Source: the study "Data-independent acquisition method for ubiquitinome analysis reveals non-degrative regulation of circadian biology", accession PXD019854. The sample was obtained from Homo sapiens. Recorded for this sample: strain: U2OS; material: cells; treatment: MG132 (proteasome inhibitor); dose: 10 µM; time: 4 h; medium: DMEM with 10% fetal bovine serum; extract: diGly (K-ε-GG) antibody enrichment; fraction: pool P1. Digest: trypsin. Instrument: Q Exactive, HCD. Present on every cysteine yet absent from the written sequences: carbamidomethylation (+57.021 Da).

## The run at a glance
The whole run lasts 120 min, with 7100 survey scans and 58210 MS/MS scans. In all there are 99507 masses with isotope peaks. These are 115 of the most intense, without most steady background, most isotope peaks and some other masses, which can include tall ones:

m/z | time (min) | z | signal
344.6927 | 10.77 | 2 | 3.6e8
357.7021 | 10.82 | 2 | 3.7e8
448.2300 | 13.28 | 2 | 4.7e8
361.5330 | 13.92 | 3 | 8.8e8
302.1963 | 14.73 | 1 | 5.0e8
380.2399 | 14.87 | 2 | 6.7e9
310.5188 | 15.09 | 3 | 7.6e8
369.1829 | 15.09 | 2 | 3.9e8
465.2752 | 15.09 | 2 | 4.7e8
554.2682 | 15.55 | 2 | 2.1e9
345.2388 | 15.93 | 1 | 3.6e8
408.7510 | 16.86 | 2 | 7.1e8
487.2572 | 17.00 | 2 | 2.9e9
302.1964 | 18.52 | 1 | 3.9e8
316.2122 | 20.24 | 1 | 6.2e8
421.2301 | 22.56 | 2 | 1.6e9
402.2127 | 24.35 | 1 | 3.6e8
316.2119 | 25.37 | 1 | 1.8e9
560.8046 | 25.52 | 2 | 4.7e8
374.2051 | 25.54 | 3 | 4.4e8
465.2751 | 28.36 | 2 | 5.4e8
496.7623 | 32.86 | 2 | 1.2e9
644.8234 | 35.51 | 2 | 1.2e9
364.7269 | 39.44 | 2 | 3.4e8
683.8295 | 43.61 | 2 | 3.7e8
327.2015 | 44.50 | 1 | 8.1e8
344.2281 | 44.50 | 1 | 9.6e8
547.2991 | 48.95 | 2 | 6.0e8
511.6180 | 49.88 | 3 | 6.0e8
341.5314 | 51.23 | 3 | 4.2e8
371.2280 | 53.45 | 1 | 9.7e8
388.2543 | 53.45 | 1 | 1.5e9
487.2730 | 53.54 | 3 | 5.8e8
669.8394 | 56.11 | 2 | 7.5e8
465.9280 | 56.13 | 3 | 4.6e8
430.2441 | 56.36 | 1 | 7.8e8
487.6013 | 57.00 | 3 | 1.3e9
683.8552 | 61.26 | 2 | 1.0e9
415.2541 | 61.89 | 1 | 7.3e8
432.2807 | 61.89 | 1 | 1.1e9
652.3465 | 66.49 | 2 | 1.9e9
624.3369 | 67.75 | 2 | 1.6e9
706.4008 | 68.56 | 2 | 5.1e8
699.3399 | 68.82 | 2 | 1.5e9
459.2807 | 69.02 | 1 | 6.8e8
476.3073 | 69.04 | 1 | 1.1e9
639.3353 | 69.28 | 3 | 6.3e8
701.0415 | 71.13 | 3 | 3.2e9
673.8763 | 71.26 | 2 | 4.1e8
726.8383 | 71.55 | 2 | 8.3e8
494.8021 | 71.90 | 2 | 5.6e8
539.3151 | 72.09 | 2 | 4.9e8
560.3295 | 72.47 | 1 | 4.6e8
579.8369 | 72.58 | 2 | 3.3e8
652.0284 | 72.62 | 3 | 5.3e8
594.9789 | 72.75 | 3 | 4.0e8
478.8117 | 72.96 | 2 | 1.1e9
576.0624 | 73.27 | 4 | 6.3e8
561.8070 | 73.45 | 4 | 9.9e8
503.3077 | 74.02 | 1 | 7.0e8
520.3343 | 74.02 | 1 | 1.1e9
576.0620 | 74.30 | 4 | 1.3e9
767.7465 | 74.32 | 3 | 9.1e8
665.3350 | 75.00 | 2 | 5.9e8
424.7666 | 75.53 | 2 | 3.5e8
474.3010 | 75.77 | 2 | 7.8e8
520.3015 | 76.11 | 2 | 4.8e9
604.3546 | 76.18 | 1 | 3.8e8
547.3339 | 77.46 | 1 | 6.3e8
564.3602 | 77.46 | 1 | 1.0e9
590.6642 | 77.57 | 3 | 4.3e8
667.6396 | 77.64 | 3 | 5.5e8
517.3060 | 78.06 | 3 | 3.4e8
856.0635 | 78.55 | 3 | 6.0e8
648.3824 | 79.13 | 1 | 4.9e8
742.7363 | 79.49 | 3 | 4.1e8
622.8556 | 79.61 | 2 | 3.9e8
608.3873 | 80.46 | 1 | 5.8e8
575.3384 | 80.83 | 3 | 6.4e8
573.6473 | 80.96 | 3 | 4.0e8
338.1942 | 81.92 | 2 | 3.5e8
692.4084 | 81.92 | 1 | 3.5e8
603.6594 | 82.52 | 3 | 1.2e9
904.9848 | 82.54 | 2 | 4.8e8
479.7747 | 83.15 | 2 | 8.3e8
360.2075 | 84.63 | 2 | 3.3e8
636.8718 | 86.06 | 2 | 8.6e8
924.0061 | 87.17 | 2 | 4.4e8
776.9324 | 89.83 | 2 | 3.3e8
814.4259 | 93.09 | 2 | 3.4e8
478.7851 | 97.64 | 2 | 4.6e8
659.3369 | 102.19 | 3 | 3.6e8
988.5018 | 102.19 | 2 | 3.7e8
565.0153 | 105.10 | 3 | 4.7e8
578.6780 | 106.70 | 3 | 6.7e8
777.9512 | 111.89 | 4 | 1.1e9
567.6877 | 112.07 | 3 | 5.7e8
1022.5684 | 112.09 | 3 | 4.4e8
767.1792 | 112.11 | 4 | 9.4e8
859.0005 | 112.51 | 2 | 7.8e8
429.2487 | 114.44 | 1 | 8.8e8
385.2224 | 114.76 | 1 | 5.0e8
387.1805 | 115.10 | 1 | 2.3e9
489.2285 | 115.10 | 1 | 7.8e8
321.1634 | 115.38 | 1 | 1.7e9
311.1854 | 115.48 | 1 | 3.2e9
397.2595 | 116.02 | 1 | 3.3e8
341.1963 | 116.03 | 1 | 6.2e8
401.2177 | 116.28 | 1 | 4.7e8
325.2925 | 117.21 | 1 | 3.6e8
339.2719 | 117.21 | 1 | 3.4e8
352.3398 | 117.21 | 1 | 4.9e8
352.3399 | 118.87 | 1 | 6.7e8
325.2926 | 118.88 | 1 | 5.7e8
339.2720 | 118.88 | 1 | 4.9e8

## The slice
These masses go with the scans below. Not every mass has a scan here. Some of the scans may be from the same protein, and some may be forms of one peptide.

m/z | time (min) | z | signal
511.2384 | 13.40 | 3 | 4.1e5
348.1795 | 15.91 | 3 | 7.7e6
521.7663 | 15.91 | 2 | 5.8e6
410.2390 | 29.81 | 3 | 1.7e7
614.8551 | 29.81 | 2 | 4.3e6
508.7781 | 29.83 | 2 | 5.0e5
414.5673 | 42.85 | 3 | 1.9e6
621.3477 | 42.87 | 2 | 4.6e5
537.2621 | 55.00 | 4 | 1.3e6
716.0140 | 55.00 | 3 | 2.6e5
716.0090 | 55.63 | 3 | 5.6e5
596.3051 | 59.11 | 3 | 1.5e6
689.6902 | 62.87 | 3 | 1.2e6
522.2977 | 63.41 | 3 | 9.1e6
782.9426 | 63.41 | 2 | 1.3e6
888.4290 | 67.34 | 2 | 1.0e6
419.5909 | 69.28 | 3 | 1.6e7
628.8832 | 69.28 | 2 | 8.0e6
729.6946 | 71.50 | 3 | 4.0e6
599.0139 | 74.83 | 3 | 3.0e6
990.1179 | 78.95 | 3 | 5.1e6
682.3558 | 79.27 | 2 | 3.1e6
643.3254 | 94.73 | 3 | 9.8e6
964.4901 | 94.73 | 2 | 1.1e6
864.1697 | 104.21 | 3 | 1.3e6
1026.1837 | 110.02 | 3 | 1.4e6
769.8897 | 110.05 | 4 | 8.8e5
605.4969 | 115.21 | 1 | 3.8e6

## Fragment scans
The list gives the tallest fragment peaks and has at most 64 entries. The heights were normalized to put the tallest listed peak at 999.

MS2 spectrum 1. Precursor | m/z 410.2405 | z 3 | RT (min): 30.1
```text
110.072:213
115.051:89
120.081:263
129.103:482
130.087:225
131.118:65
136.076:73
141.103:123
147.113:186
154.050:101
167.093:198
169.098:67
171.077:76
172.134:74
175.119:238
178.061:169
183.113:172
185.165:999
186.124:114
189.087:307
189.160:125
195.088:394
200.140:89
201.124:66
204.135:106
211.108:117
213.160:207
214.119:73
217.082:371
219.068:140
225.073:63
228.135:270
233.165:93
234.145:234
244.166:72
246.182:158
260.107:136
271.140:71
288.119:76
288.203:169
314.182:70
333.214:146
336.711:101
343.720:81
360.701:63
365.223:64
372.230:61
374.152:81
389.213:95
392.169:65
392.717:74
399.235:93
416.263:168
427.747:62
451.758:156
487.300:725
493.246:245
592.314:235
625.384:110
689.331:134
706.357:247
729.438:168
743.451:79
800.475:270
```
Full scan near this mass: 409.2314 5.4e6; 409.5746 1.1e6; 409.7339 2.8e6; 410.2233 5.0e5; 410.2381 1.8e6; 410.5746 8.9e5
Assignment: LVSEAK[GG]AQLR
Reliability: firm
Source protein: Glypican-1 (GPC1, P35052)
Identified fragments: y1 = 175.119, a2 = 185.165, b2 = 213.160, int SEA = 288.119, y2 = 288.203, y5^2+ = 365.223, y3-17 = 399.235, y3 = 416.263, y4 = 487.300, y5 = 729.438, y6 = 800.475

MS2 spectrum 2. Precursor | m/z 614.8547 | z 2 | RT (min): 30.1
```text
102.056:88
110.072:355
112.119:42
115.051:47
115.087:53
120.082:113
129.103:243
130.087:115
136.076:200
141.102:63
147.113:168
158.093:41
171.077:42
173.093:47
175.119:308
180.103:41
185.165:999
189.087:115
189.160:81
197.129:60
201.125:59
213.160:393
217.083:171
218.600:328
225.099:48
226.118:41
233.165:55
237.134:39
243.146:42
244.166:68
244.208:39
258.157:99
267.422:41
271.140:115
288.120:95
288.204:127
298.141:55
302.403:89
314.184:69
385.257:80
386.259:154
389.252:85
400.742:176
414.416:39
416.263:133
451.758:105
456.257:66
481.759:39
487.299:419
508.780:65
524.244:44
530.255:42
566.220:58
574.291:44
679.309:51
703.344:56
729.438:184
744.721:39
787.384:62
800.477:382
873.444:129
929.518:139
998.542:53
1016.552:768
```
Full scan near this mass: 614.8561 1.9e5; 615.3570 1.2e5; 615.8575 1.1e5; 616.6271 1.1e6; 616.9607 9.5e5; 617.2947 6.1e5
Same neutral mass as scan 1, in a different charge state and at about the same time. Shared peaks include scan 1's b2, y1, y2, y3, y4, y5 and y6.
Assignment: LVSEAK[GG]AQLR
Reliability: firm
Source protein: Glypican-1 (GPC1, P35052)
Identified fragments: imm. E = 102.056, y1-17 = 158.093, y1 = 175.119, a2 = 185.165, int SE-28 = 189.087, b2 = 213.160, int SE = 217.083, int SEA = 288.120, y2 = 288.204, int AK[GG] = 314.184, y6^2+ = 400.742, y3 = 416.263, y7-18^2+ = 456.257, y4 = 487.299, y8^2+ = 508.780, int SEAK[GG] = 530.255, y5 = 729.438, y6 = 800.477, y7 = 929.518, y8-18 = 998.542, y8 = 1016.552

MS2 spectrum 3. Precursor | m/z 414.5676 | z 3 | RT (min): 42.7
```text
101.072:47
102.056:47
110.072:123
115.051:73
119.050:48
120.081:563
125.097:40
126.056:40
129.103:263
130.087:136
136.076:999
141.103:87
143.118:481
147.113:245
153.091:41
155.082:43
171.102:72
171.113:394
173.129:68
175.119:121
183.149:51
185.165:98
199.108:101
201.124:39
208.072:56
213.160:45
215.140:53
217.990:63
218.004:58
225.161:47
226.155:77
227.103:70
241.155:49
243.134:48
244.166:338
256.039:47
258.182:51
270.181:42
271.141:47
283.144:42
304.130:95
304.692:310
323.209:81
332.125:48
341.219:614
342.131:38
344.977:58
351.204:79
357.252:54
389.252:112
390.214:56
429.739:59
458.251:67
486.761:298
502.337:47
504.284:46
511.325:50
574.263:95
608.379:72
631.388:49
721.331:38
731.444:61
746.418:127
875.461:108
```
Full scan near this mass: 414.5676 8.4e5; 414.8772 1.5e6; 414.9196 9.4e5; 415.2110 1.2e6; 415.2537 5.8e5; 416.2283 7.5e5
Assignment: GLVPEDK[GG]TLR
Reliability: firm
Source protein: Ubiquitin domain-containing protein UBFD1 (UBFD1, O14562)
Identified fragments: imm. E = 102.056, a2 = 143.118, b2 = 171.113, y1 = 175.119, b3 = 270.181, int PED = 342.131, y3 = 389.252, y7^2+ = 486.761, y4 = 631.388, y5 = 746.418, y6 = 875.461

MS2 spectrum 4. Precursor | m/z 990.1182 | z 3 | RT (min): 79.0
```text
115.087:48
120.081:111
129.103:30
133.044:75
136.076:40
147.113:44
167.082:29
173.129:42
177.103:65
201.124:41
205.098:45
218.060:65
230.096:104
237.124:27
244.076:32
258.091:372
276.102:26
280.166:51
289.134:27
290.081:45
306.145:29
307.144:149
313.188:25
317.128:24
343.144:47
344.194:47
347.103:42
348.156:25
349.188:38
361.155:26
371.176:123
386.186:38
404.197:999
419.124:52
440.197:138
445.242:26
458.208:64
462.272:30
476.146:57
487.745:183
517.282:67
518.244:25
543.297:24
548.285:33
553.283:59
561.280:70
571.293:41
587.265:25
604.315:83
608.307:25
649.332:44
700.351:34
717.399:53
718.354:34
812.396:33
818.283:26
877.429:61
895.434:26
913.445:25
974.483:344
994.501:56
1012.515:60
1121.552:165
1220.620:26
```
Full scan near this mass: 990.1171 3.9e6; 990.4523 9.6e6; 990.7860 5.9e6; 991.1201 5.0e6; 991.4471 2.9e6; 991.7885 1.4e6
Assignment: GFTK[GG]TYTVGCEECTVFPCLSIPCK
Reliability: firm
Source protein: Metalloproteinase inhibitor 1 (TIMP1, P01033)
Identified fragments: imm. F = 120.081, y1-18 = 129.103, imm. C(cam) = 133.044, imm. Y = 136.076, y1 = 147.113, int TV-28 = 173.129, a2 = 177.103, int TV = 201.124, b2 = 205.098, int GC = 218.060, int PC-28 = 230.096, int PC = 258.091, y2-18 = 289.134, int CE = 290.081, b3 = 306.145, y2 = 307.144, int VGC = 317.128, int CTV-18 = 343.144, int TK[GG] = 344.194, int GCE = 347.103, int CTV = 361.155, int PCL = 371.176, y3-18 = 386.186, y3 = 404.197, int CEE = 419.124, int TK[GG]T = 445.242, int PCLS = 458.208, int GCEE = 476.146, y8^2+ = 487.745, y4 = 517.282, int FPCL = 518.244, b4 = 548.285, y9^2+ = 561.280, int PCLSI = 571.293, y5 = 604.315, int TK[GG]TY = 608.307, b5 = 649.332, y6 = 717.399, b6 = 812.396, y7 = 877.429, b7-18 = 895.434, b7 = 913.445, y8 = 974.483, b8-18 = 994.501, b8 = 1012.515, y9 = 1121.552, y10 = 1220.620

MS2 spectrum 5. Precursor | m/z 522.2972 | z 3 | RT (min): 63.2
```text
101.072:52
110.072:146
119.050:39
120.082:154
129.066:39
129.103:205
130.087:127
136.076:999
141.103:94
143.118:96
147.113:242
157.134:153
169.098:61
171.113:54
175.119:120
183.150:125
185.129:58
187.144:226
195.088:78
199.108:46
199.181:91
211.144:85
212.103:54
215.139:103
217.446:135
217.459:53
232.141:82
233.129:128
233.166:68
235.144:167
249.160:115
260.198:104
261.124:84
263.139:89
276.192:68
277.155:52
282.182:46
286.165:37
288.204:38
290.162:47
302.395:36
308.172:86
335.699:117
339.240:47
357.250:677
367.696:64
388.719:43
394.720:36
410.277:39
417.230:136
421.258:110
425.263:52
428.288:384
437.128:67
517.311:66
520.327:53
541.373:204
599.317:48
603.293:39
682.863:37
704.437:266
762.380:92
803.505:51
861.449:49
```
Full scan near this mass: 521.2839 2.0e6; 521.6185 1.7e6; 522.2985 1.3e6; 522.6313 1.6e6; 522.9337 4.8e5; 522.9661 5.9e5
Assignment: YPTSK[GG]AVYIAPLK
Reliability: firm
Source protein: Activating signal cointegrator 1 complex subunit 3 (ASCC3, Q8N3C0)
Identified fragments: y1-18 = 129.103, y1-17 = 130.087, imm. Y = 136.076, int AP-28 = 141.103, int AV-28 = 143.118, y1 = 147.113, int IA-28 = 157.134, int AP = 169.098, int AV = 171.113, int PL-28 = 183.150, int IA = 185.129, int PT = 199.108, int PL = 211.144, a2 = 233.129, int VY-28 = 235.144, int YI-28 = 249.160, y2 = 260.198, b2 = 261.124, int VY = 263.139, int YI = 277.155, int IAP = 282.182, y3-18 = 339.240, y3 = 357.250, y4-18 = 410.277, y4 = 428.288, y5 = 541.373, int PTSK[GG]A = 599.317, y6 = 704.437, b6 = 762.380, y7 = 803.505, b7 = 861.449
Likely interfering peptide: HGLLVPNNTTDQELQHIR, charge 4, m/z 522.03; its peaks: y1 = 175.119, b2 = 195.088, y2 = 288.204, b3 = 308.172, b4 = 421.258, y3 = 425.263, b5 = 520.327

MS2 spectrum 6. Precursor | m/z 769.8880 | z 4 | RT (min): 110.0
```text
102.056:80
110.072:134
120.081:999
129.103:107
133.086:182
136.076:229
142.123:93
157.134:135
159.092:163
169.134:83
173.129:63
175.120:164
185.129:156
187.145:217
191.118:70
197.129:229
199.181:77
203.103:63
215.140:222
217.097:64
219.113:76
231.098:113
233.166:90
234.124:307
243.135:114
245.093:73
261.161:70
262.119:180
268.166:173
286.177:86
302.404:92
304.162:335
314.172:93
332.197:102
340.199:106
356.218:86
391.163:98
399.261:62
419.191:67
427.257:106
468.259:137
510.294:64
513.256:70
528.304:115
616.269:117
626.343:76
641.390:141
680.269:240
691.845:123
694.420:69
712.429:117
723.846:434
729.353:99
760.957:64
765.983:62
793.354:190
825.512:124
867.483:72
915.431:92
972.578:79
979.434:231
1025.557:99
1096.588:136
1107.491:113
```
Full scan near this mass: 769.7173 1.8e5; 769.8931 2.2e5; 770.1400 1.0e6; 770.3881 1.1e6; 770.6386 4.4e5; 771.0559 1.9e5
Assignment: LTALELIAFLATEEDPK[GG]QWLNM[Oxidation]DER
Reliability: firm
Source protein: Activating signal cointegrator 1 complex subunit 3 (ASCC3, Q8N3C0)
Identified fragments: imm. E = 102.056, imm. F = 120.081, int AL-28 = 157.134, imm. W = 159.092, y1 = 175.120, int AL = 185.129, a2 = 187.145, int AF-28 = 191.118, b2-18 = 197.129, int TE-28 = 203.103, b2 = 215.140, int AF = 219.113, int TE = 231.098, int FL-28 = 233.166, int LE = 243.135, int FL = 261.161, b3-18 = 268.166, b3 = 286.177, y2 = 304.162, int ALE = 314.172, int IAF = 332.197, int PK[GG] = 340.199, int LEL = 356.218, b4 = 399.261, y3 = 419.191, int ALEL = 427.257, int PK[GG]Q = 468.259, b5-18 = 510.294, b5 = 528.304, y5-64 = 616.269, b6 = 641.390, y5 = 680.269, y10-64^2+ = 691.845, y10^2+ = 723.846, y6-64 = 729.353, y6 = 793.354, b8 = 825.512, y7-64 = 915.431, b9 = 972.578, y7 = 979.434, y8 = 1107.491

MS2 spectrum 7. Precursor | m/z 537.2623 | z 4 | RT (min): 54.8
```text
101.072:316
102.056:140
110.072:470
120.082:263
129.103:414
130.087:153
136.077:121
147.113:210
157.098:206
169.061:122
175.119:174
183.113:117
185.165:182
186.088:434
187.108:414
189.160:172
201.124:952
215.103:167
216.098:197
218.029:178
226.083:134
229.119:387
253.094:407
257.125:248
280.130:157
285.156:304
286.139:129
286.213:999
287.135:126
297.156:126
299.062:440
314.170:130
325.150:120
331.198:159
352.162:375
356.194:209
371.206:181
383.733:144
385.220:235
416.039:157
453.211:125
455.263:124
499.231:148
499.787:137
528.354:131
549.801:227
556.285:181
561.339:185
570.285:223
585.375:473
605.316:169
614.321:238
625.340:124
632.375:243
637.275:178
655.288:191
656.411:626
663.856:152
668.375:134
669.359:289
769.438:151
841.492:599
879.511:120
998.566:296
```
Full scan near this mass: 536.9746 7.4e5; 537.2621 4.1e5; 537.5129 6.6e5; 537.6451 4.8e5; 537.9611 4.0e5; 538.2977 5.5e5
Assignment: DHVFSSM[Oxidation]VESELHAAK[GG]TK
Reliability: firm
Source protein: Activating signal cointegrator 1 complex subunit 3 (ASCC3, Q8N3C0)
Identified fragments: imm. E = 102.056, imm. H = 110.072, imm. F = 120.082, y1-18 = 129.103, y1-17 = 130.087, y1 = 147.113, b2 = 253.094, b3 = 352.162, y6^2+ = 385.220, b4 = 499.231, y9^2+ = 549.801, y4 = 561.339, y10-18^2+ = 605.316, y10^2+ = 614.321, y5 = 632.375, b6-18 = 655.288, y11^2+ = 663.856, y6 = 769.438

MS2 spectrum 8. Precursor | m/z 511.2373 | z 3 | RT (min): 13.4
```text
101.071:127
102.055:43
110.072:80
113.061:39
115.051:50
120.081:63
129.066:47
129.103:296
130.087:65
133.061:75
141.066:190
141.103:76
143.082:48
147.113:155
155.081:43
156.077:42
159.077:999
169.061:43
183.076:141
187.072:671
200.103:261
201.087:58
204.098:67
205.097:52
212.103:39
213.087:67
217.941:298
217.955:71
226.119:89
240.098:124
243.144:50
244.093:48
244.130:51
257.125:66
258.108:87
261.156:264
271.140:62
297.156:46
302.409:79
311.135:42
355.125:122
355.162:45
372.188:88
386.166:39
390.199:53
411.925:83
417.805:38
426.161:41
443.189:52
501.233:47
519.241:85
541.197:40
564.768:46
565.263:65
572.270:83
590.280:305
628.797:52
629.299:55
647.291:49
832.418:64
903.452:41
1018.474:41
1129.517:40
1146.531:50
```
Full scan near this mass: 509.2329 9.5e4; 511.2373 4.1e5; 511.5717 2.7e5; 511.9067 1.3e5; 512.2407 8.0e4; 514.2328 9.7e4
Assignment: DAAQQDAK[GG]AEENK
Reliability: firm
Source protein: Ubiquitin domain-containing protein UBFD1 (UBFD1, O14562)
Identified fragments: imm. Q = 101.071, imm. E = 102.055, y1-18 = 129.103, y1-17 = 130.087, int AA = 143.082, y1 = 147.113, a2 = 159.077, b2-18 = 169.061, int AE-18 = 183.076, b2 = 187.072, int AQ = 200.103, int AE = 201.087, b3-18 = 240.098, y2-18 = 243.144, int QD = 244.093, y2-17 = 244.130, int QQ = 257.125, b3 = 258.108, y2 = 261.156, int AAQ = 271.140, y3-18 = 372.188, b4 = 386.166, y3 = 390.199, int AQQD = 443.189, y4-18 = 501.233, y4 = 519.241, y9-18^2+ = 564.768, y9-17^2+ = 565.263, y5-18 = 572.270, y5 = 590.280, y10-18^2+ = 628.797, y10-18^2+ 13C = 629.299, y6 = 832.418, y7 = 903.452, y8 = 1018.474, y9-17 = 1129.517, y9 = 1146.531

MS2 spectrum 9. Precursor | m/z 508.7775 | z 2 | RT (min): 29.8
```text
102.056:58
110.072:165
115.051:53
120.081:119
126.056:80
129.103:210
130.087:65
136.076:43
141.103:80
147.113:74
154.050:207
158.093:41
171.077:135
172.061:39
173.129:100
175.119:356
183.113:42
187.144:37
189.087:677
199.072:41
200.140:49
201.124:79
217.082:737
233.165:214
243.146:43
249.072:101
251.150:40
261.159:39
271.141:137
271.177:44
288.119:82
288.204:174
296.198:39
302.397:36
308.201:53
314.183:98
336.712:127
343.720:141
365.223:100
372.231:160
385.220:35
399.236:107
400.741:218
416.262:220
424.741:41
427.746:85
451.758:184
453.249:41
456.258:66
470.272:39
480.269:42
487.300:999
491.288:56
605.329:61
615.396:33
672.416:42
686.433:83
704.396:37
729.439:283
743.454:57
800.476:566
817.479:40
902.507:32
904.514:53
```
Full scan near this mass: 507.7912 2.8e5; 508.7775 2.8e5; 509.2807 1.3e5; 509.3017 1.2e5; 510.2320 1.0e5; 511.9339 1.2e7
Relative to scan 2, this peptide measures about 212.15 Da lighter. The two peak together, so the shorter may have broken off the longer in the ion source. Recurring here: scan 2's y1, y2, y3, y4, y5, y6 and y6^2+.
Assignment: SEAK[GG]AQLR
Reliability: firm
Source protein: Glypican-1 (GPC1, P35052)
Identified fragments: imm. E = 102.056, y1-17 = 158.093, y1 = 175.119, a2 = 189.087, b2-18 = 199.072, b2 = 217.082, y2-17 = 271.177, b3 = 288.119, y2 = 288.204, int AK[GG] = 314.183, y5^2+ = 365.223, int AK[GG]A = 385.220, y3-17 = 399.236, y6^2+ = 400.741, y3 = 416.262, y7-18^2+ = 456.258, y4-17 = 470.272, y4 = 487.300, y5 = 729.439, y6 = 800.476

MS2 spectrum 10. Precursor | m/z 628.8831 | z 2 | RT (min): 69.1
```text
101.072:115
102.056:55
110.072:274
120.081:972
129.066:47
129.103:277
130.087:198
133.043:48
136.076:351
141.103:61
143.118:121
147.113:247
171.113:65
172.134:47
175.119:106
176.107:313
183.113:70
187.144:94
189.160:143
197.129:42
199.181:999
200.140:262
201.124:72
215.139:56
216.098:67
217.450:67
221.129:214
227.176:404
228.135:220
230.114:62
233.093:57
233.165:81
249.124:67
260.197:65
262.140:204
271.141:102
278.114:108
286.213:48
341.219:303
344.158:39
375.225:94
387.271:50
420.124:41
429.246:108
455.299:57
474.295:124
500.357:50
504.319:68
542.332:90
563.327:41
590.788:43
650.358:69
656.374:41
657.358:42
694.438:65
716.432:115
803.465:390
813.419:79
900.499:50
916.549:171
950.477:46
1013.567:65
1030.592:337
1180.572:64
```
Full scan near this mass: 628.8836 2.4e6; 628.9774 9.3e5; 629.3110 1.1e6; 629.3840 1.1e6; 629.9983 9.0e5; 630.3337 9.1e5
Assignment: LLNLSK[GG]VIDK
Reliability: firm
Source protein: Activating signal cointegrator 1 complex subunit 3 (ASCC3, Q8N3C0)
Identified fragments: y1-18 = 129.103, y1-17 = 130.087, y1 = 147.113, a2 = 199.181, b2 = 227.176, y2 = 262.140, b3 = 341.219, y3 = 375.225, int SK[GG]V = 429.246, int K[GG]VI = 455.299, y4 = 474.295, int LSK[GG]V = 542.332, y5 = 716.432, y6 = 803.465, y7 = 916.549, y8-17 = 1013.567, y8 = 1030.592

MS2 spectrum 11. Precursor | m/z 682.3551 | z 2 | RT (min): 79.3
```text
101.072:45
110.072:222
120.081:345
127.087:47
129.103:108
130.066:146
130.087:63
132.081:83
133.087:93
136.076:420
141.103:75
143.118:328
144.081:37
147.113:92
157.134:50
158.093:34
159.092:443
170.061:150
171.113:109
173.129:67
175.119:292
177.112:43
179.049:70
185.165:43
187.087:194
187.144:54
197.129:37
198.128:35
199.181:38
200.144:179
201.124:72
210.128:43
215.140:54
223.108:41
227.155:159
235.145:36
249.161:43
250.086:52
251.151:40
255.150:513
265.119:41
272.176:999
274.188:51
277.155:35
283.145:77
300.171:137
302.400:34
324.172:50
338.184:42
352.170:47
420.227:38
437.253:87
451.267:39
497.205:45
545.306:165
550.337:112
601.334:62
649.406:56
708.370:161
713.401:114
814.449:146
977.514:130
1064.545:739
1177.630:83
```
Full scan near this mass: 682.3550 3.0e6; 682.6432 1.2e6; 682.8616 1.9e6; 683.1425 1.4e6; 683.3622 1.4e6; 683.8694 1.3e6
Assignment: WISYTYLYVR
Reliability: firm
Source protein: Activating signal cointegrator 1 complex subunit 3 (ASCC3, Q8N3C0)
Identified fragments: imm. Y = 136.076, y1-17 = 158.093, imm. W = 159.092, int IS-28 = 173.129, y1 = 175.119, int IS = 201.124, int YL-28 = 249.161, int YT = 265.119, a2 = 272.176, y2 = 274.188, int YL = 277.155, b2 = 300.171, y3-17 = 420.227, y3 = 437.253, y4 = 550.337, y5 = 713.401, y6 = 814.449, y7 = 977.514, y8 = 1064.545, y9 = 1177.630

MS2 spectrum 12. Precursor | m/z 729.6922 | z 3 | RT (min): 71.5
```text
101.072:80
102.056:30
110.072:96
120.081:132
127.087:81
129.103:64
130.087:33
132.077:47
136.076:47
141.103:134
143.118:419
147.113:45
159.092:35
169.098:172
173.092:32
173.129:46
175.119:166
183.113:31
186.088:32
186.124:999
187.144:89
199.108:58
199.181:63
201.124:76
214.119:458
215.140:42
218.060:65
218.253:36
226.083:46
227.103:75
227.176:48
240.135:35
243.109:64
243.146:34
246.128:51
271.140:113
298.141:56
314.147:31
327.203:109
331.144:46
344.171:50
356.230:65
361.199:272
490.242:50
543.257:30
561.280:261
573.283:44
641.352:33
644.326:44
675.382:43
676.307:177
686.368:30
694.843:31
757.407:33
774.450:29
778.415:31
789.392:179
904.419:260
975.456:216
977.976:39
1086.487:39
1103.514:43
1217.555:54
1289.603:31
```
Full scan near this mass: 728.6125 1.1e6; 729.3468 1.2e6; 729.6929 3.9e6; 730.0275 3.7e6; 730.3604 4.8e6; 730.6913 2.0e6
Assignment: NVLK[GG]GCLANQADLDAEWR
Reliability: firm
Source protein: Glypican-1 (GPC1, P35052)
Identified fragments: imm. Q = 101.072, imm. E = 102.056, imm. W = 159.092, y1 = 175.119, int AN = 186.088, a2 = 186.124, b2 = 214.119, int GC = 218.060, int NQ = 243.109, int ANQ = 314.147, b3 = 327.203, int GCL = 331.144, y2-17 = 344.171, int LK[GG] = 356.230, y2 = 361.199, y3 = 490.242, y4 = 561.280, int LK[GG]GC = 573.283, y5 = 676.307, y6 = 789.392, y7 = 904.419, y8 = 975.456, y9-17 = 1086.487, y9 = 1103.514, y10 = 1217.555

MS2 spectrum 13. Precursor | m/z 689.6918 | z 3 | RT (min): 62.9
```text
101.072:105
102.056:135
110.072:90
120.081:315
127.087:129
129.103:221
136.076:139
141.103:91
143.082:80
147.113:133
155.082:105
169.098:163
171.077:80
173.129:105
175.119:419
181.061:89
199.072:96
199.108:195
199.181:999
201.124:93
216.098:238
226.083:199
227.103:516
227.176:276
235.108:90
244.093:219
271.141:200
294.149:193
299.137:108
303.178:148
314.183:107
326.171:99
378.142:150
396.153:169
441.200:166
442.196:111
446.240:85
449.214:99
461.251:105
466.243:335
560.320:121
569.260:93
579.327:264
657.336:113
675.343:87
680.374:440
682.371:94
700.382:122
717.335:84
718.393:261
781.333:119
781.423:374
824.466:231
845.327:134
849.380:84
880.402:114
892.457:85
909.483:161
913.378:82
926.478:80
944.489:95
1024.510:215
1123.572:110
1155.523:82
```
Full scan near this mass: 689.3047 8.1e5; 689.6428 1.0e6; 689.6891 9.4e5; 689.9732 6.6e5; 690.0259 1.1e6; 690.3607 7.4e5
Assignment: AK[GG]FVGTPEVN[Deamidated]QTTLYQR
Reliability: good
Source protein: Metalloproteinase inhibitor 1 (TIMP1, P01033)
Identified fragments: imm. Q = 101.072, imm. E = 102.056, imm. F = 120.081, imm. Y = 136.076, y1 = 175.119, y2 = 303.178, b2 = 314.183, int PEV = 326.171, int PEVN[Deamidated] = 441.200, y7-18^2+ = 446.240, y3-17 = 449.214, b3 = 461.251, y3 = 466.243, b4 = 560.320, int PEVN[Deamidated]Q = 569.260, y4 = 579.327, y11^2+ = 675.343, y5 = 680.374, b6-18 = 700.382, b6 = 718.393, y6 = 781.423, y7-17 = 892.457, y7 = 909.483, b8-18 = 926.478, b8 = 944.489, y8 = 1024.510, y9 = 1123.572

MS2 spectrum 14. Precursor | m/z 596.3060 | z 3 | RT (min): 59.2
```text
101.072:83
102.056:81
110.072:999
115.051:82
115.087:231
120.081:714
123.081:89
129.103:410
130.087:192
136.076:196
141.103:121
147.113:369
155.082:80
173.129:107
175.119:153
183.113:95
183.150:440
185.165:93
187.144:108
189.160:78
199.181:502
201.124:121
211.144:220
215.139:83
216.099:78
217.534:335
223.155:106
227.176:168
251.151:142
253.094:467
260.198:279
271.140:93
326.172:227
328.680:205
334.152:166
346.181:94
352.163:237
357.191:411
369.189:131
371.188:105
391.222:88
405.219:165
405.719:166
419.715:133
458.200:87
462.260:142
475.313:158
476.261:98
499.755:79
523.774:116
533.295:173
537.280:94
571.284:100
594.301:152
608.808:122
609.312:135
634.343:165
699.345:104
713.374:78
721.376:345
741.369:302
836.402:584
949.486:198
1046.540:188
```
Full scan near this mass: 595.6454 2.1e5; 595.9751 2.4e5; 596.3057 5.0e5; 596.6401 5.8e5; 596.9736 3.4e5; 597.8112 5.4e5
Assignment: HDVK[GG]FPLDSTGSELK
Reliability: firm
Source protein: Ubiquitin domain-containing protein UBFD1 (UBFD1, O14562)
Identified fragments: imm. E = 102.056, imm. H = 110.072, imm. F = 120.081, y1-18 = 129.103, y1-17 = 130.087, y1 = 147.113, int PL-28 = 183.150, int PL = 211.144, b2 = 253.094, y2 = 260.198, int PLD = 326.172, b3-18 = 334.152, b3 = 352.163, b5^2+ = 371.188, b6^2+ = 419.715, b7^2+ = 476.261, y10^2+ = 523.774, y5 = 533.295, b4 = 594.301, y6 = 634.343, a5 = 713.374, y7 = 721.376, b5 = 741.369, y8 = 836.402, y9 = 949.486, y10 = 1046.540

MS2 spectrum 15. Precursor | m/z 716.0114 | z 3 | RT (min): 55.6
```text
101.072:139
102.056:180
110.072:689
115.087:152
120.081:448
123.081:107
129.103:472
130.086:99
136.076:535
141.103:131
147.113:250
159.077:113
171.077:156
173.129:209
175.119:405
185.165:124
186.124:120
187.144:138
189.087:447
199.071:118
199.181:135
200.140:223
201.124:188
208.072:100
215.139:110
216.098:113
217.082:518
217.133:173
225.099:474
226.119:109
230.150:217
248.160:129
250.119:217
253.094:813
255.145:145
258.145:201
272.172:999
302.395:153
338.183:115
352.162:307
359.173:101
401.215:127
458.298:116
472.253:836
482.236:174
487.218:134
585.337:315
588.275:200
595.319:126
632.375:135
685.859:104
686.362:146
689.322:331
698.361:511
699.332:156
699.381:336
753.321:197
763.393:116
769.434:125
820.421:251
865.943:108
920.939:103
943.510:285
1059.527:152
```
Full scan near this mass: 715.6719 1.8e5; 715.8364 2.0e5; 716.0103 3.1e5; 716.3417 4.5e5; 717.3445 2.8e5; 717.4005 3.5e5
The same neutral mass as scan 7, at another charge. Shared peaks include that scan's b2, b3, y1, y5 and y6.
Assignment: DHVFSSM[Oxidation]VESELHAAK[GG]TK
Reliability: good
Source protein: Activating signal cointegrator 1 complex subunit 3 (ASCC3, Q8N3C0)
Identified fragments: imm. E = 102.056, imm. H = 110.072, imm. F = 120.081, y1-18 = 129.103, y1-17 = 130.086, y1 = 147.113, a2 = 225.099, y2-18 = 230.150, y2 = 248.160, b4^2+ = 250.119, b2 = 253.094, b3 = 352.162, y5 = 632.375, y6 = 769.434

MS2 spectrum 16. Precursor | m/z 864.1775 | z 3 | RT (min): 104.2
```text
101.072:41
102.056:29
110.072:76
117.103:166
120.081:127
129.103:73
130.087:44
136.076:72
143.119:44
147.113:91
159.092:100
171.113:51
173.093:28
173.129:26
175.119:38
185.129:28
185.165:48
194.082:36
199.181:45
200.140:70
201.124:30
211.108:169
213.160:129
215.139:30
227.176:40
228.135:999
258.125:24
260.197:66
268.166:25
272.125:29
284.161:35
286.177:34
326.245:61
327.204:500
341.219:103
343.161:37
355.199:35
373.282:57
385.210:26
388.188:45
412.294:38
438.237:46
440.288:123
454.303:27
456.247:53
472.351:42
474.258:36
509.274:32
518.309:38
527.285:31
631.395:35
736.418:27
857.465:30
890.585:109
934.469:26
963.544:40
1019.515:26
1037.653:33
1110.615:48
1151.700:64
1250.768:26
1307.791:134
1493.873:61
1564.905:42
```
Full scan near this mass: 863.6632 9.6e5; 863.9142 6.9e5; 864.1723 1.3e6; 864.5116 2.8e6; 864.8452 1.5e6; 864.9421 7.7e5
Assignment: VQVLIATSTLAWGVNFPAHLVIIK
Reliability: firm
Source protein: Activating signal cointegrator 1 complex subunit 3 (ASCC3, Q8N3C0)
Identified fragments: imm. Q = 101.072, imm. H = 110.072, imm. F = 120.081, y1-18 = 129.103, y1-17 = 130.087, y1 = 147.113, imm. W = 159.092, int AT = 173.093, int IA = 185.129, int VL-28 = 185.165, int LI-28 = 199.181, a2 = 200.140, b2-17 = 211.108, int VL = 213.160, int TL = 215.139, int LI = 227.176, b2 = 228.135, int AW = 258.125, y2 = 260.197, int IAT-18 = 268.166, int IAT = 286.177, int VLI = 326.245, b3 = 327.204, int QVL = 341.219, y3 = 373.282, a4 = 412.294, b4 = 440.288, int QVLI = 454.303, y4 = 472.351, int PAHLV = 518.309, int PAHLVI = 631.395, y8 = 890.585, y9 = 1037.653, y10 = 1151.700, y11 = 1250.768, y12 = 1307.791, y13 = 1493.873, y14 = 1564.905

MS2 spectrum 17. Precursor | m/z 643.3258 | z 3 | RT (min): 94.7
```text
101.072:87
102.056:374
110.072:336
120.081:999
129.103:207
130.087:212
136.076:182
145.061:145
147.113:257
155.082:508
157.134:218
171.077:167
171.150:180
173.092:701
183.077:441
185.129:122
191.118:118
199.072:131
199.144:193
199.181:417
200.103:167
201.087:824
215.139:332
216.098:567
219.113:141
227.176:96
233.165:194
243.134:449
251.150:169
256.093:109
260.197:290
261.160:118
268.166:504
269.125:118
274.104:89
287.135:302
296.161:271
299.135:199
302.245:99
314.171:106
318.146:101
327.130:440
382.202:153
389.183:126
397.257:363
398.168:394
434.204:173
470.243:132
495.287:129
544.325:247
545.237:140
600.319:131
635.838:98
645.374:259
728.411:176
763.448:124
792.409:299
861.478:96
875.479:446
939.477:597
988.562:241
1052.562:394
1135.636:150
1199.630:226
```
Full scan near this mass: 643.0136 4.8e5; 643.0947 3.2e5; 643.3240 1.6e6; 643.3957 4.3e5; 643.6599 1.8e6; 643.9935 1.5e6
Assignment: EAIESGAAFLFM[Oxidation]TFHLK
Reliability: firm
Source protein: Activating signal cointegrator 1 complex subunit 3 (ASCC3, Q8N3C0)
Identified fragments: a1 = 102.056, imm. H = 110.072, imm. F = 120.081, y1-18 = 129.103, y1-17 = 130.087, int SG = 145.061, y1 = 147.113, int AI-28 = 157.134, a2 = 173.092, b2-18 = 183.077, int AI = 185.129, int AF-28 = 191.118, int GAA = 200.103, b2 = 201.087, int IE-28 = 215.139, int SGA = 216.098, int AF = 219.113, int FL-28 = 233.165, int IE = 243.134, int HL = 251.150, int ESG-18 = 256.093, y2 = 260.197, int FL = 261.160, int ESG = 274.104, int SGAA = 287.135, b3-18 = 296.161, b3 = 314.171, y3 = 397.257, y7^2+ = 470.243, y4 = 544.325, y9^2+ = 600.319, y10^2+ = 635.838, y5 = 645.374, y6-64 = 728.411, y6 = 792.409, y7-64 = 875.479, y7 = 939.477, y8-64 = 988.562, y8 = 1052.562, y9-64 = 1135.636, y9 = 1199.630

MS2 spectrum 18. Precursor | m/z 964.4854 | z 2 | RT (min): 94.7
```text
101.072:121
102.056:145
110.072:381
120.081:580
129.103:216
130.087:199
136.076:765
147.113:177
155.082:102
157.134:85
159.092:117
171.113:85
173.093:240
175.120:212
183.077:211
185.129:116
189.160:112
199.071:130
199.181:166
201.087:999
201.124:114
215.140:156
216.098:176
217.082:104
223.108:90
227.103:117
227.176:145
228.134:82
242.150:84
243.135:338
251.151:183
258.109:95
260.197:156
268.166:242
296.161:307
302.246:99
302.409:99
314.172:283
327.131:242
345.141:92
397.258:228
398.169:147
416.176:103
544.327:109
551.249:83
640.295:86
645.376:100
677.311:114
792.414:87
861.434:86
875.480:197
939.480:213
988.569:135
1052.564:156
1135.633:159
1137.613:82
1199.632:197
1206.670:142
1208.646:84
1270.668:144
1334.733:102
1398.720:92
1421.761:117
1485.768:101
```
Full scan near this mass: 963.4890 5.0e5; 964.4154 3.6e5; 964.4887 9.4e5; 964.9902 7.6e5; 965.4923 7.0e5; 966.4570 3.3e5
Same neutral mass as scan 17, at another charge and at about the same time. The peaks in common include that scan's y2, y3, y4, y5, y6, y7, y8 and y9.
Assignment: EAIESGAAFLFM[Oxidation]TFHLK
Reliability: firm
Source protein: Activating signal cointegrator 1 complex subunit 3 (ASCC3, Q8N3C0)
Identified fragments: a1 = 102.056, imm. H = 110.072, imm. F = 120.081, y1-18 = 129.103, y1-17 = 130.087, y1 = 147.113, int AI-28 = 157.134, a2 = 173.093, b2-18 = 183.077, int AI = 185.129, int ES-18 = 199.071, b2 = 201.087, int IE-28 = 215.140, int SGA = 216.098, int ES = 217.082, int IE = 243.135, int HL = 251.151, y2 = 260.197, b3-18 = 296.161, b3 = 314.172, int ESGA = 345.141, y3 = 397.258, y4 = 544.327, b7-18 = 640.295, y5 = 645.376, y6 = 792.414, y7-64 = 875.480, y7 = 939.480, y8-64 = 988.569, y8 = 1052.564, y9-64 = 1135.633, y9 = 1199.632, y10-64 = 1206.670, y10 = 1270.668, y12-64 = 1334.733, y12 = 1398.720, y13-64 = 1421.761, y13 = 1485.768

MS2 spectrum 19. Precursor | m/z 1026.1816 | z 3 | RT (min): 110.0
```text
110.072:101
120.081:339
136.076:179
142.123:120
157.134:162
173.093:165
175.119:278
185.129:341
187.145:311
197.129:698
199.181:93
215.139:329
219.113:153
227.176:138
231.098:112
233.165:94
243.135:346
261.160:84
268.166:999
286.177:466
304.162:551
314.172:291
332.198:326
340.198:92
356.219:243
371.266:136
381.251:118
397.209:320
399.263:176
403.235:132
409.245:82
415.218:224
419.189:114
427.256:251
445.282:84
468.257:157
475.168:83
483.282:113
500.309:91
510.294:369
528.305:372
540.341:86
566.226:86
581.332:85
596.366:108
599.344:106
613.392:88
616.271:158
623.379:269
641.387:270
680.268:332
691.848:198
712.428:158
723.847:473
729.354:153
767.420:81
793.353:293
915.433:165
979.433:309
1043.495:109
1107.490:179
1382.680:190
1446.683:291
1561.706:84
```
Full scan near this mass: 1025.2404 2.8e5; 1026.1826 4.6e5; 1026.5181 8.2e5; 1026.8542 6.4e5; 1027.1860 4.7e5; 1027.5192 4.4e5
Same neutral mass as scan 6, in a different charge state and at about the same time. Shared peaks include scan 6's y1, y2, y3, y5, y6, y7, y8 and y10^2+.
Assignment: LTALELIAFLATEEDPK[GG]QWLNM[Oxidation]DER
Reliability: firm
Source protein: Activating signal cointegrator 1 complex subunit 3 (ASCC3, Q8N3C0)
Identified fragments: imm. F = 120.081, int AL-28 = 157.134, int TA = 173.093, y1 = 175.119, int AL = 185.129, a2 = 187.145, b2-18 = 197.129, int LI-28 = 199.181, b2 = 215.139, int AF = 219.113, int LI = 227.176, int TE = 231.098, int FL-28 = 233.165, int LE = 243.135, int FL = 261.160, b3-18 = 268.166, b3 = 286.177, y2 = 304.162, int ALE = 314.172, int IAF = 332.198, int PK[GG] = 340.198, int LEL = 356.219, a4 = 371.266, b4-18 = 381.251, b4 = 399.263, int AFLA = 403.235, int TALE = 415.218, y3 = 419.189, int ALEL = 427.256, int LIAF = 445.282, int PK[GG]Q = 468.257, int TEED = 475.168, a5 = 500.309, b5-18 = 510.294, b5 = 528.305, y4 = 566.226, a6 = 613.392, y5-64 = 616.271, b6-18 = 623.379, b6 = 641.387, y5 = 680.268, y10-64^2+ = 691.848, y10^2+ = 723.847, y6-64 = 729.354, int PK[GG]QWL = 767.420, y6 = 793.353, y7-64 = 915.433, y7 = 979.433, y8-64 = 1043.495, y8 = 1107.490, y10-64 = 1382.680, y10 = 1446.683, y11 = 1561.706

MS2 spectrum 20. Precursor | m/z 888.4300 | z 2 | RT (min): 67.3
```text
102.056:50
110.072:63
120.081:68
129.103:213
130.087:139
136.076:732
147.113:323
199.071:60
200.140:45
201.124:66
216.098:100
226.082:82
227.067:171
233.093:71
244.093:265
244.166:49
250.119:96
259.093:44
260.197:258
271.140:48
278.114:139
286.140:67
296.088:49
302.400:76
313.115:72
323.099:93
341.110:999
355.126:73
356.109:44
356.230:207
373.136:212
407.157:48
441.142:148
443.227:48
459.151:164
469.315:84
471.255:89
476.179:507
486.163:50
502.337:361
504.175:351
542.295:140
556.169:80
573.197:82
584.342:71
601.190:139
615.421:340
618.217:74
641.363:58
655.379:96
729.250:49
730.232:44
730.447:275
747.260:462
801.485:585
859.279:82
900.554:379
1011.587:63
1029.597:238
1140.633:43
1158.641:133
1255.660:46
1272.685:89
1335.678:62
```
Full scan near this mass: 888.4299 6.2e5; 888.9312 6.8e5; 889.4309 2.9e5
Assignment: [Gln->pyro-Glu]-QDNYNEEVADLK[GG]IK
Reliability: firm
Source protein: Activating signal cointegrator 1 complex subunit 3 (ASCC3, Q8N3C0)
Identified fragments: imm. E = 102.056, y1-18 = 129.103, y1-17 = 130.087, imm. Y = 136.076, y1 = 147.113, a2 = 199.071, int NE-28 = 216.098, int NE-18 = 226.082, b2 = 227.067, int NE = 244.093, int NY-28 = 250.119, int EE = 259.093, y2 = 260.197, int NY = 278.114, int VAD = 286.140, a3 = 313.115, b3-18 = 323.099, b3 = 341.110, int NEE-18 = 355.126, int LK[GG] = 356.230, int NEE = 373.136, int YNE = 407.157, int LK[GG]I = 469.315, int DLK[GG] = 471.255, a4 = 476.179, b4-18 = 486.163, y3 = 502.337, b4 = 504.175, int ADLK[GG] = 542.295, int DLK[GG]I = 584.342, b5-17 = 601.190, y4 = 615.421, b5 = 618.217, b6-18 = 729.250, b6-17 = 730.232, y5 = 730.447, b6 = 747.260, y6 = 801.485, b7-17 = 859.279, y7 = 900.554, y8-18 = 1011.587, y8 = 1029.597, y9-18 = 1140.633, y9 = 1158.641, y10-17 = 1255.660, y10 = 1272.685

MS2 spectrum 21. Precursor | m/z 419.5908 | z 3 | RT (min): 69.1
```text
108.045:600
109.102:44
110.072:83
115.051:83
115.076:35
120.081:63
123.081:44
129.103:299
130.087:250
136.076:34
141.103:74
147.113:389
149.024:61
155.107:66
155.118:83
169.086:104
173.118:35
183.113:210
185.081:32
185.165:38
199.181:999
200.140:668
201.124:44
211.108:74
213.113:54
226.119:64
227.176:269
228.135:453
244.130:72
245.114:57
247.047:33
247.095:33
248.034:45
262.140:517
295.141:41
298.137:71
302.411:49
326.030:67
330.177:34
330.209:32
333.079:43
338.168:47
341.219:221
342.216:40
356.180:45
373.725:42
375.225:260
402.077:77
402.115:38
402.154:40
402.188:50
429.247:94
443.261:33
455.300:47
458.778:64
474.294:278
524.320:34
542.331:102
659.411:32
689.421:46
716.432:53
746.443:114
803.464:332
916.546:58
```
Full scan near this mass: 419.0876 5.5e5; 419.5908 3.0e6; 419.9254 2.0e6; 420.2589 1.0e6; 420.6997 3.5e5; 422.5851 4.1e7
Same neutral mass as scan 10, at another charge and at about the same time. The peaks in common include scan 10's b3, y1, y2, y3, y4, y5, y6 and y7.
Assignment: LLNLSK[GG]VIDK
Reliability: firm
Source protein: Activating signal cointegrator 1 complex subunit 3 (ASCC3, Q8N3C0)
Identified fragments: y1-18 = 129.103, y1-17 = 130.087, y1 = 147.113, int LS-18 = 183.113, a2 = 199.181, int LN-28 = 200.140, int LS = 201.124, b2 = 227.176, int LN = 228.135, y2-18 = 244.130, y2-17 = 245.114, y2 = 262.140, int SK[GG] = 330.177, b3 = 341.219, int K[GG]V = 342.216, y3 = 375.225, int SK[GG]V = 429.247, int LSK[GG] = 443.261, int K[GG]VI = 455.300, y7^2+ = 458.778, y4 = 474.294, int LSK[GG]V = 542.331, y5 = 716.432, y6 = 803.464, y7 = 916.546

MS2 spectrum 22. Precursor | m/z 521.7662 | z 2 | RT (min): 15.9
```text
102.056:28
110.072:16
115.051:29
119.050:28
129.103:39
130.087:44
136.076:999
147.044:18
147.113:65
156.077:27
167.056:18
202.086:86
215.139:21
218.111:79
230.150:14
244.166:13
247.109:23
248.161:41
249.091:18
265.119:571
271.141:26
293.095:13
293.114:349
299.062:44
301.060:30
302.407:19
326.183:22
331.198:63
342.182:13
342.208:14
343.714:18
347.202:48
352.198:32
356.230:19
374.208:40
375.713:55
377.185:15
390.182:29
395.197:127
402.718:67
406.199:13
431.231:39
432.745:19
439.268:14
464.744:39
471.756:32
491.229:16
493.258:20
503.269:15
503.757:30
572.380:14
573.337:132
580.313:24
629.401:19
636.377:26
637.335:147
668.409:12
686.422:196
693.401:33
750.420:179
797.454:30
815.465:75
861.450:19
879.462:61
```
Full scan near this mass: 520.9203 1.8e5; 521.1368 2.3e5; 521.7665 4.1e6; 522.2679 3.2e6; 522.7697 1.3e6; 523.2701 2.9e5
Assignment: YEIK[GG]M[Oxidation]TK
Reliability: firm
Source protein: Metalloproteinase inhibitor 1 (TIMP1, P01033)
Identified fragments: imm. E = 102.056, y1-18 = 129.103, y1-17 = 130.087, imm. Y = 136.076, y1 = 147.113, y2-18 = 230.150, y2 = 248.161, int M[Oxidation]T = 249.091, a2 = 265.119, b2 = 293.114, y3-64 = 331.198, y5-64^2+ = 343.714, int IK[GG] = 356.230, y5^2+ = 375.713, y3-18 = 377.185, int K[GG]M[Oxidation] = 390.182, y3 = 395.197, b3 = 406.199, y6-18^2+ = 431.231, int K[GG]M[Oxidation]T = 491.229, int IK[GG]M[Oxidation] = 503.269, y4-64 = 573.337, y4 = 637.335, y5-64 = 686.422, y5 = 750.420, y6-64 = 815.465, y6-18 = 861.450, y6 = 879.462

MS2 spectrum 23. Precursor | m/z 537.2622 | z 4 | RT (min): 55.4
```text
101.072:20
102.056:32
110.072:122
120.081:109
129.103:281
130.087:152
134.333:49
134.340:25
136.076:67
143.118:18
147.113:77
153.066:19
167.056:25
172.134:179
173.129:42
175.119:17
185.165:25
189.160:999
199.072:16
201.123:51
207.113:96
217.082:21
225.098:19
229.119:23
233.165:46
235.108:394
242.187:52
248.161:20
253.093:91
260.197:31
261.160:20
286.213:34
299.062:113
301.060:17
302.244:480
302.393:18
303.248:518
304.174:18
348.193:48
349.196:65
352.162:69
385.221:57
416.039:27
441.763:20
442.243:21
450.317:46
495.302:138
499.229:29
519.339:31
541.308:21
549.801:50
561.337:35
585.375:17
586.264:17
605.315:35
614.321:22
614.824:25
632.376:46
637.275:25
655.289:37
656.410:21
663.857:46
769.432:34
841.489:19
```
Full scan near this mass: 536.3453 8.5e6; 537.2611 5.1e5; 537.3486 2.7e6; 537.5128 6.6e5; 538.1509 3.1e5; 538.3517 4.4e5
The same precursor as scan 7. Recurring here: scan 7's y1, y4, y5, y6, y6^2+, y9^2+, y10^2+ and y11^2+.
Assignment: DHVFSSM[Oxidation]VESELHAAK[GG]TK
Reliability: firm
Source protein: Activating signal cointegrator 1 complex subunit 3 (ASCC3, Q8N3C0)
Identified fragments: imm. E = 102.056, imm. H = 110.072, imm. F = 120.081, y1-18 = 129.103, y1-17 = 130.087, y1 = 147.113, a2 = 225.098, y2 = 248.161, b2 = 253.093, b3 = 352.162, y6^2+ = 385.221, y7^2+ = 441.763, b4 = 499.229, y9^2+ = 549.801, y4 = 561.337, b5 = 586.264, y10-18^2+ = 605.315, y10^2+ = 614.321, y10^2+ 13C = 614.824, y5 = 632.376, b6-18 = 655.289, y11^2+ = 663.857, y6 = 769.432

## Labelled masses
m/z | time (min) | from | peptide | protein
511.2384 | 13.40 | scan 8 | DAAQQDAK[GG]AEENK | UBFD1
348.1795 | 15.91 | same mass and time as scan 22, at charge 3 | YEIK[GG]M[Oxidation]TK | TIMP1
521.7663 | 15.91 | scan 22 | YEIK[GG]M[Oxidation]TK | TIMP1
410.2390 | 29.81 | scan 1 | LVSEAK[GG]AQLR | GPC1
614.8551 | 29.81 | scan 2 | LVSEAK[GG]AQLR | GPC1
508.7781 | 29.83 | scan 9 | SEAK[GG]AQLR | GPC1
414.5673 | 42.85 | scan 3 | GLVPEDK[GG]TLR | UBFD1
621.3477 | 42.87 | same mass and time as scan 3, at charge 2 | GLVPEDK[GG]TLR | UBFD1
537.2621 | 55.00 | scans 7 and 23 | DHVFSSM[Oxidation]VESELHAAK[GG]TK | ASCC3
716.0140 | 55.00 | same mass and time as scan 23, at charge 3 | DHVFSSM[Oxidation]VESELHAAK[GG]TK | ASCC3
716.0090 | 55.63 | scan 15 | DHVFSSM[Oxidation]VESELHAAK[GG]TK | ASCC3
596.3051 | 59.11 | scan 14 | HDVK[GG]FPLDSTGSELK | UBFD1
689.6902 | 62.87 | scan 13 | AK[GG]FVGTPEVN[Deamidated]QTTLYQR | TIMP1
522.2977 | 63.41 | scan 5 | YPTSK[GG]AVYIAPLK | ASCC3
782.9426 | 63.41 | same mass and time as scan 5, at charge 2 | YPTSK[GG]AVYIAPLK | ASCC3
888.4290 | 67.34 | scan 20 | [Gln->pyro-Glu]-QDNYNEEVADLK[GG]IK | ASCC3
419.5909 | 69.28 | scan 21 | LLNLSK[GG]VIDK | ASCC3
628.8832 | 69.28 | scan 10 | LLNLSK[GG]VIDK | ASCC3
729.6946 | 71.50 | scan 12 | NVLK[GG]GCLANQADLDAEWR | GPC1
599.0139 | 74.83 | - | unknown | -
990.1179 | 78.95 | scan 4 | GFTK[GG]TYTVGCEECTVFPCLSIPCK | TIMP1
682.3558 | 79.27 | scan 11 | WISYTYLYVR | ASCC3
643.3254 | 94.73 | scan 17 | EAIESGAAFLFM[Oxidation]TFHLK | ASCC3
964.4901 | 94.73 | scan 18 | EAIESGAAFLFM[Oxidation]TFHLK | ASCC3
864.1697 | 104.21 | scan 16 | VQVLIATSTLAWGVNFPAHLVIIK | ASCC3
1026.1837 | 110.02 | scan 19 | LTALELIAFLATEEDPK[GG]QWLNM[Oxidation]DER | ASCC3
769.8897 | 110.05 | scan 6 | LTALELIAFLATEEDPK[GG]QWLNM[Oxidation]DER | ASCC3
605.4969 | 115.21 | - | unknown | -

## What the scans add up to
- Scans 1, 2, 9 and 12: 3 peptides of Glypican-1 (GPC1, P35052). These scans cover residues 274-291 and 378-387 of its 558 residues.
- Scans 3, 8 and 14: 3 peptides of Ubiquitin domain-containing protein UBFD1 (UBFD1, O14562). These scans cover residues 97-111, 131-140 and 168-180 of its 309 residues.
- Scans 4, 13 and 22: 3 peptides of Metalloproteinase inhibitor 1 (TIMP1, P01033). These scans cover residues 44-67 and 138-161 of its 207 residues.
- Scans 5, 6, 7, 10, 11, 15, 16, 17, 18, 19, 20, 21 and 23: 8 peptides of Activating signal cointegrator 1 complex subunit 3 (ASCC3, Q8N3C0). These scans cover residues 19-32, 88-104, 916-925, 1109-1118, 1370-1382, 1570-1594, 1640-1663 and 2007-2024 of its 2202 residues.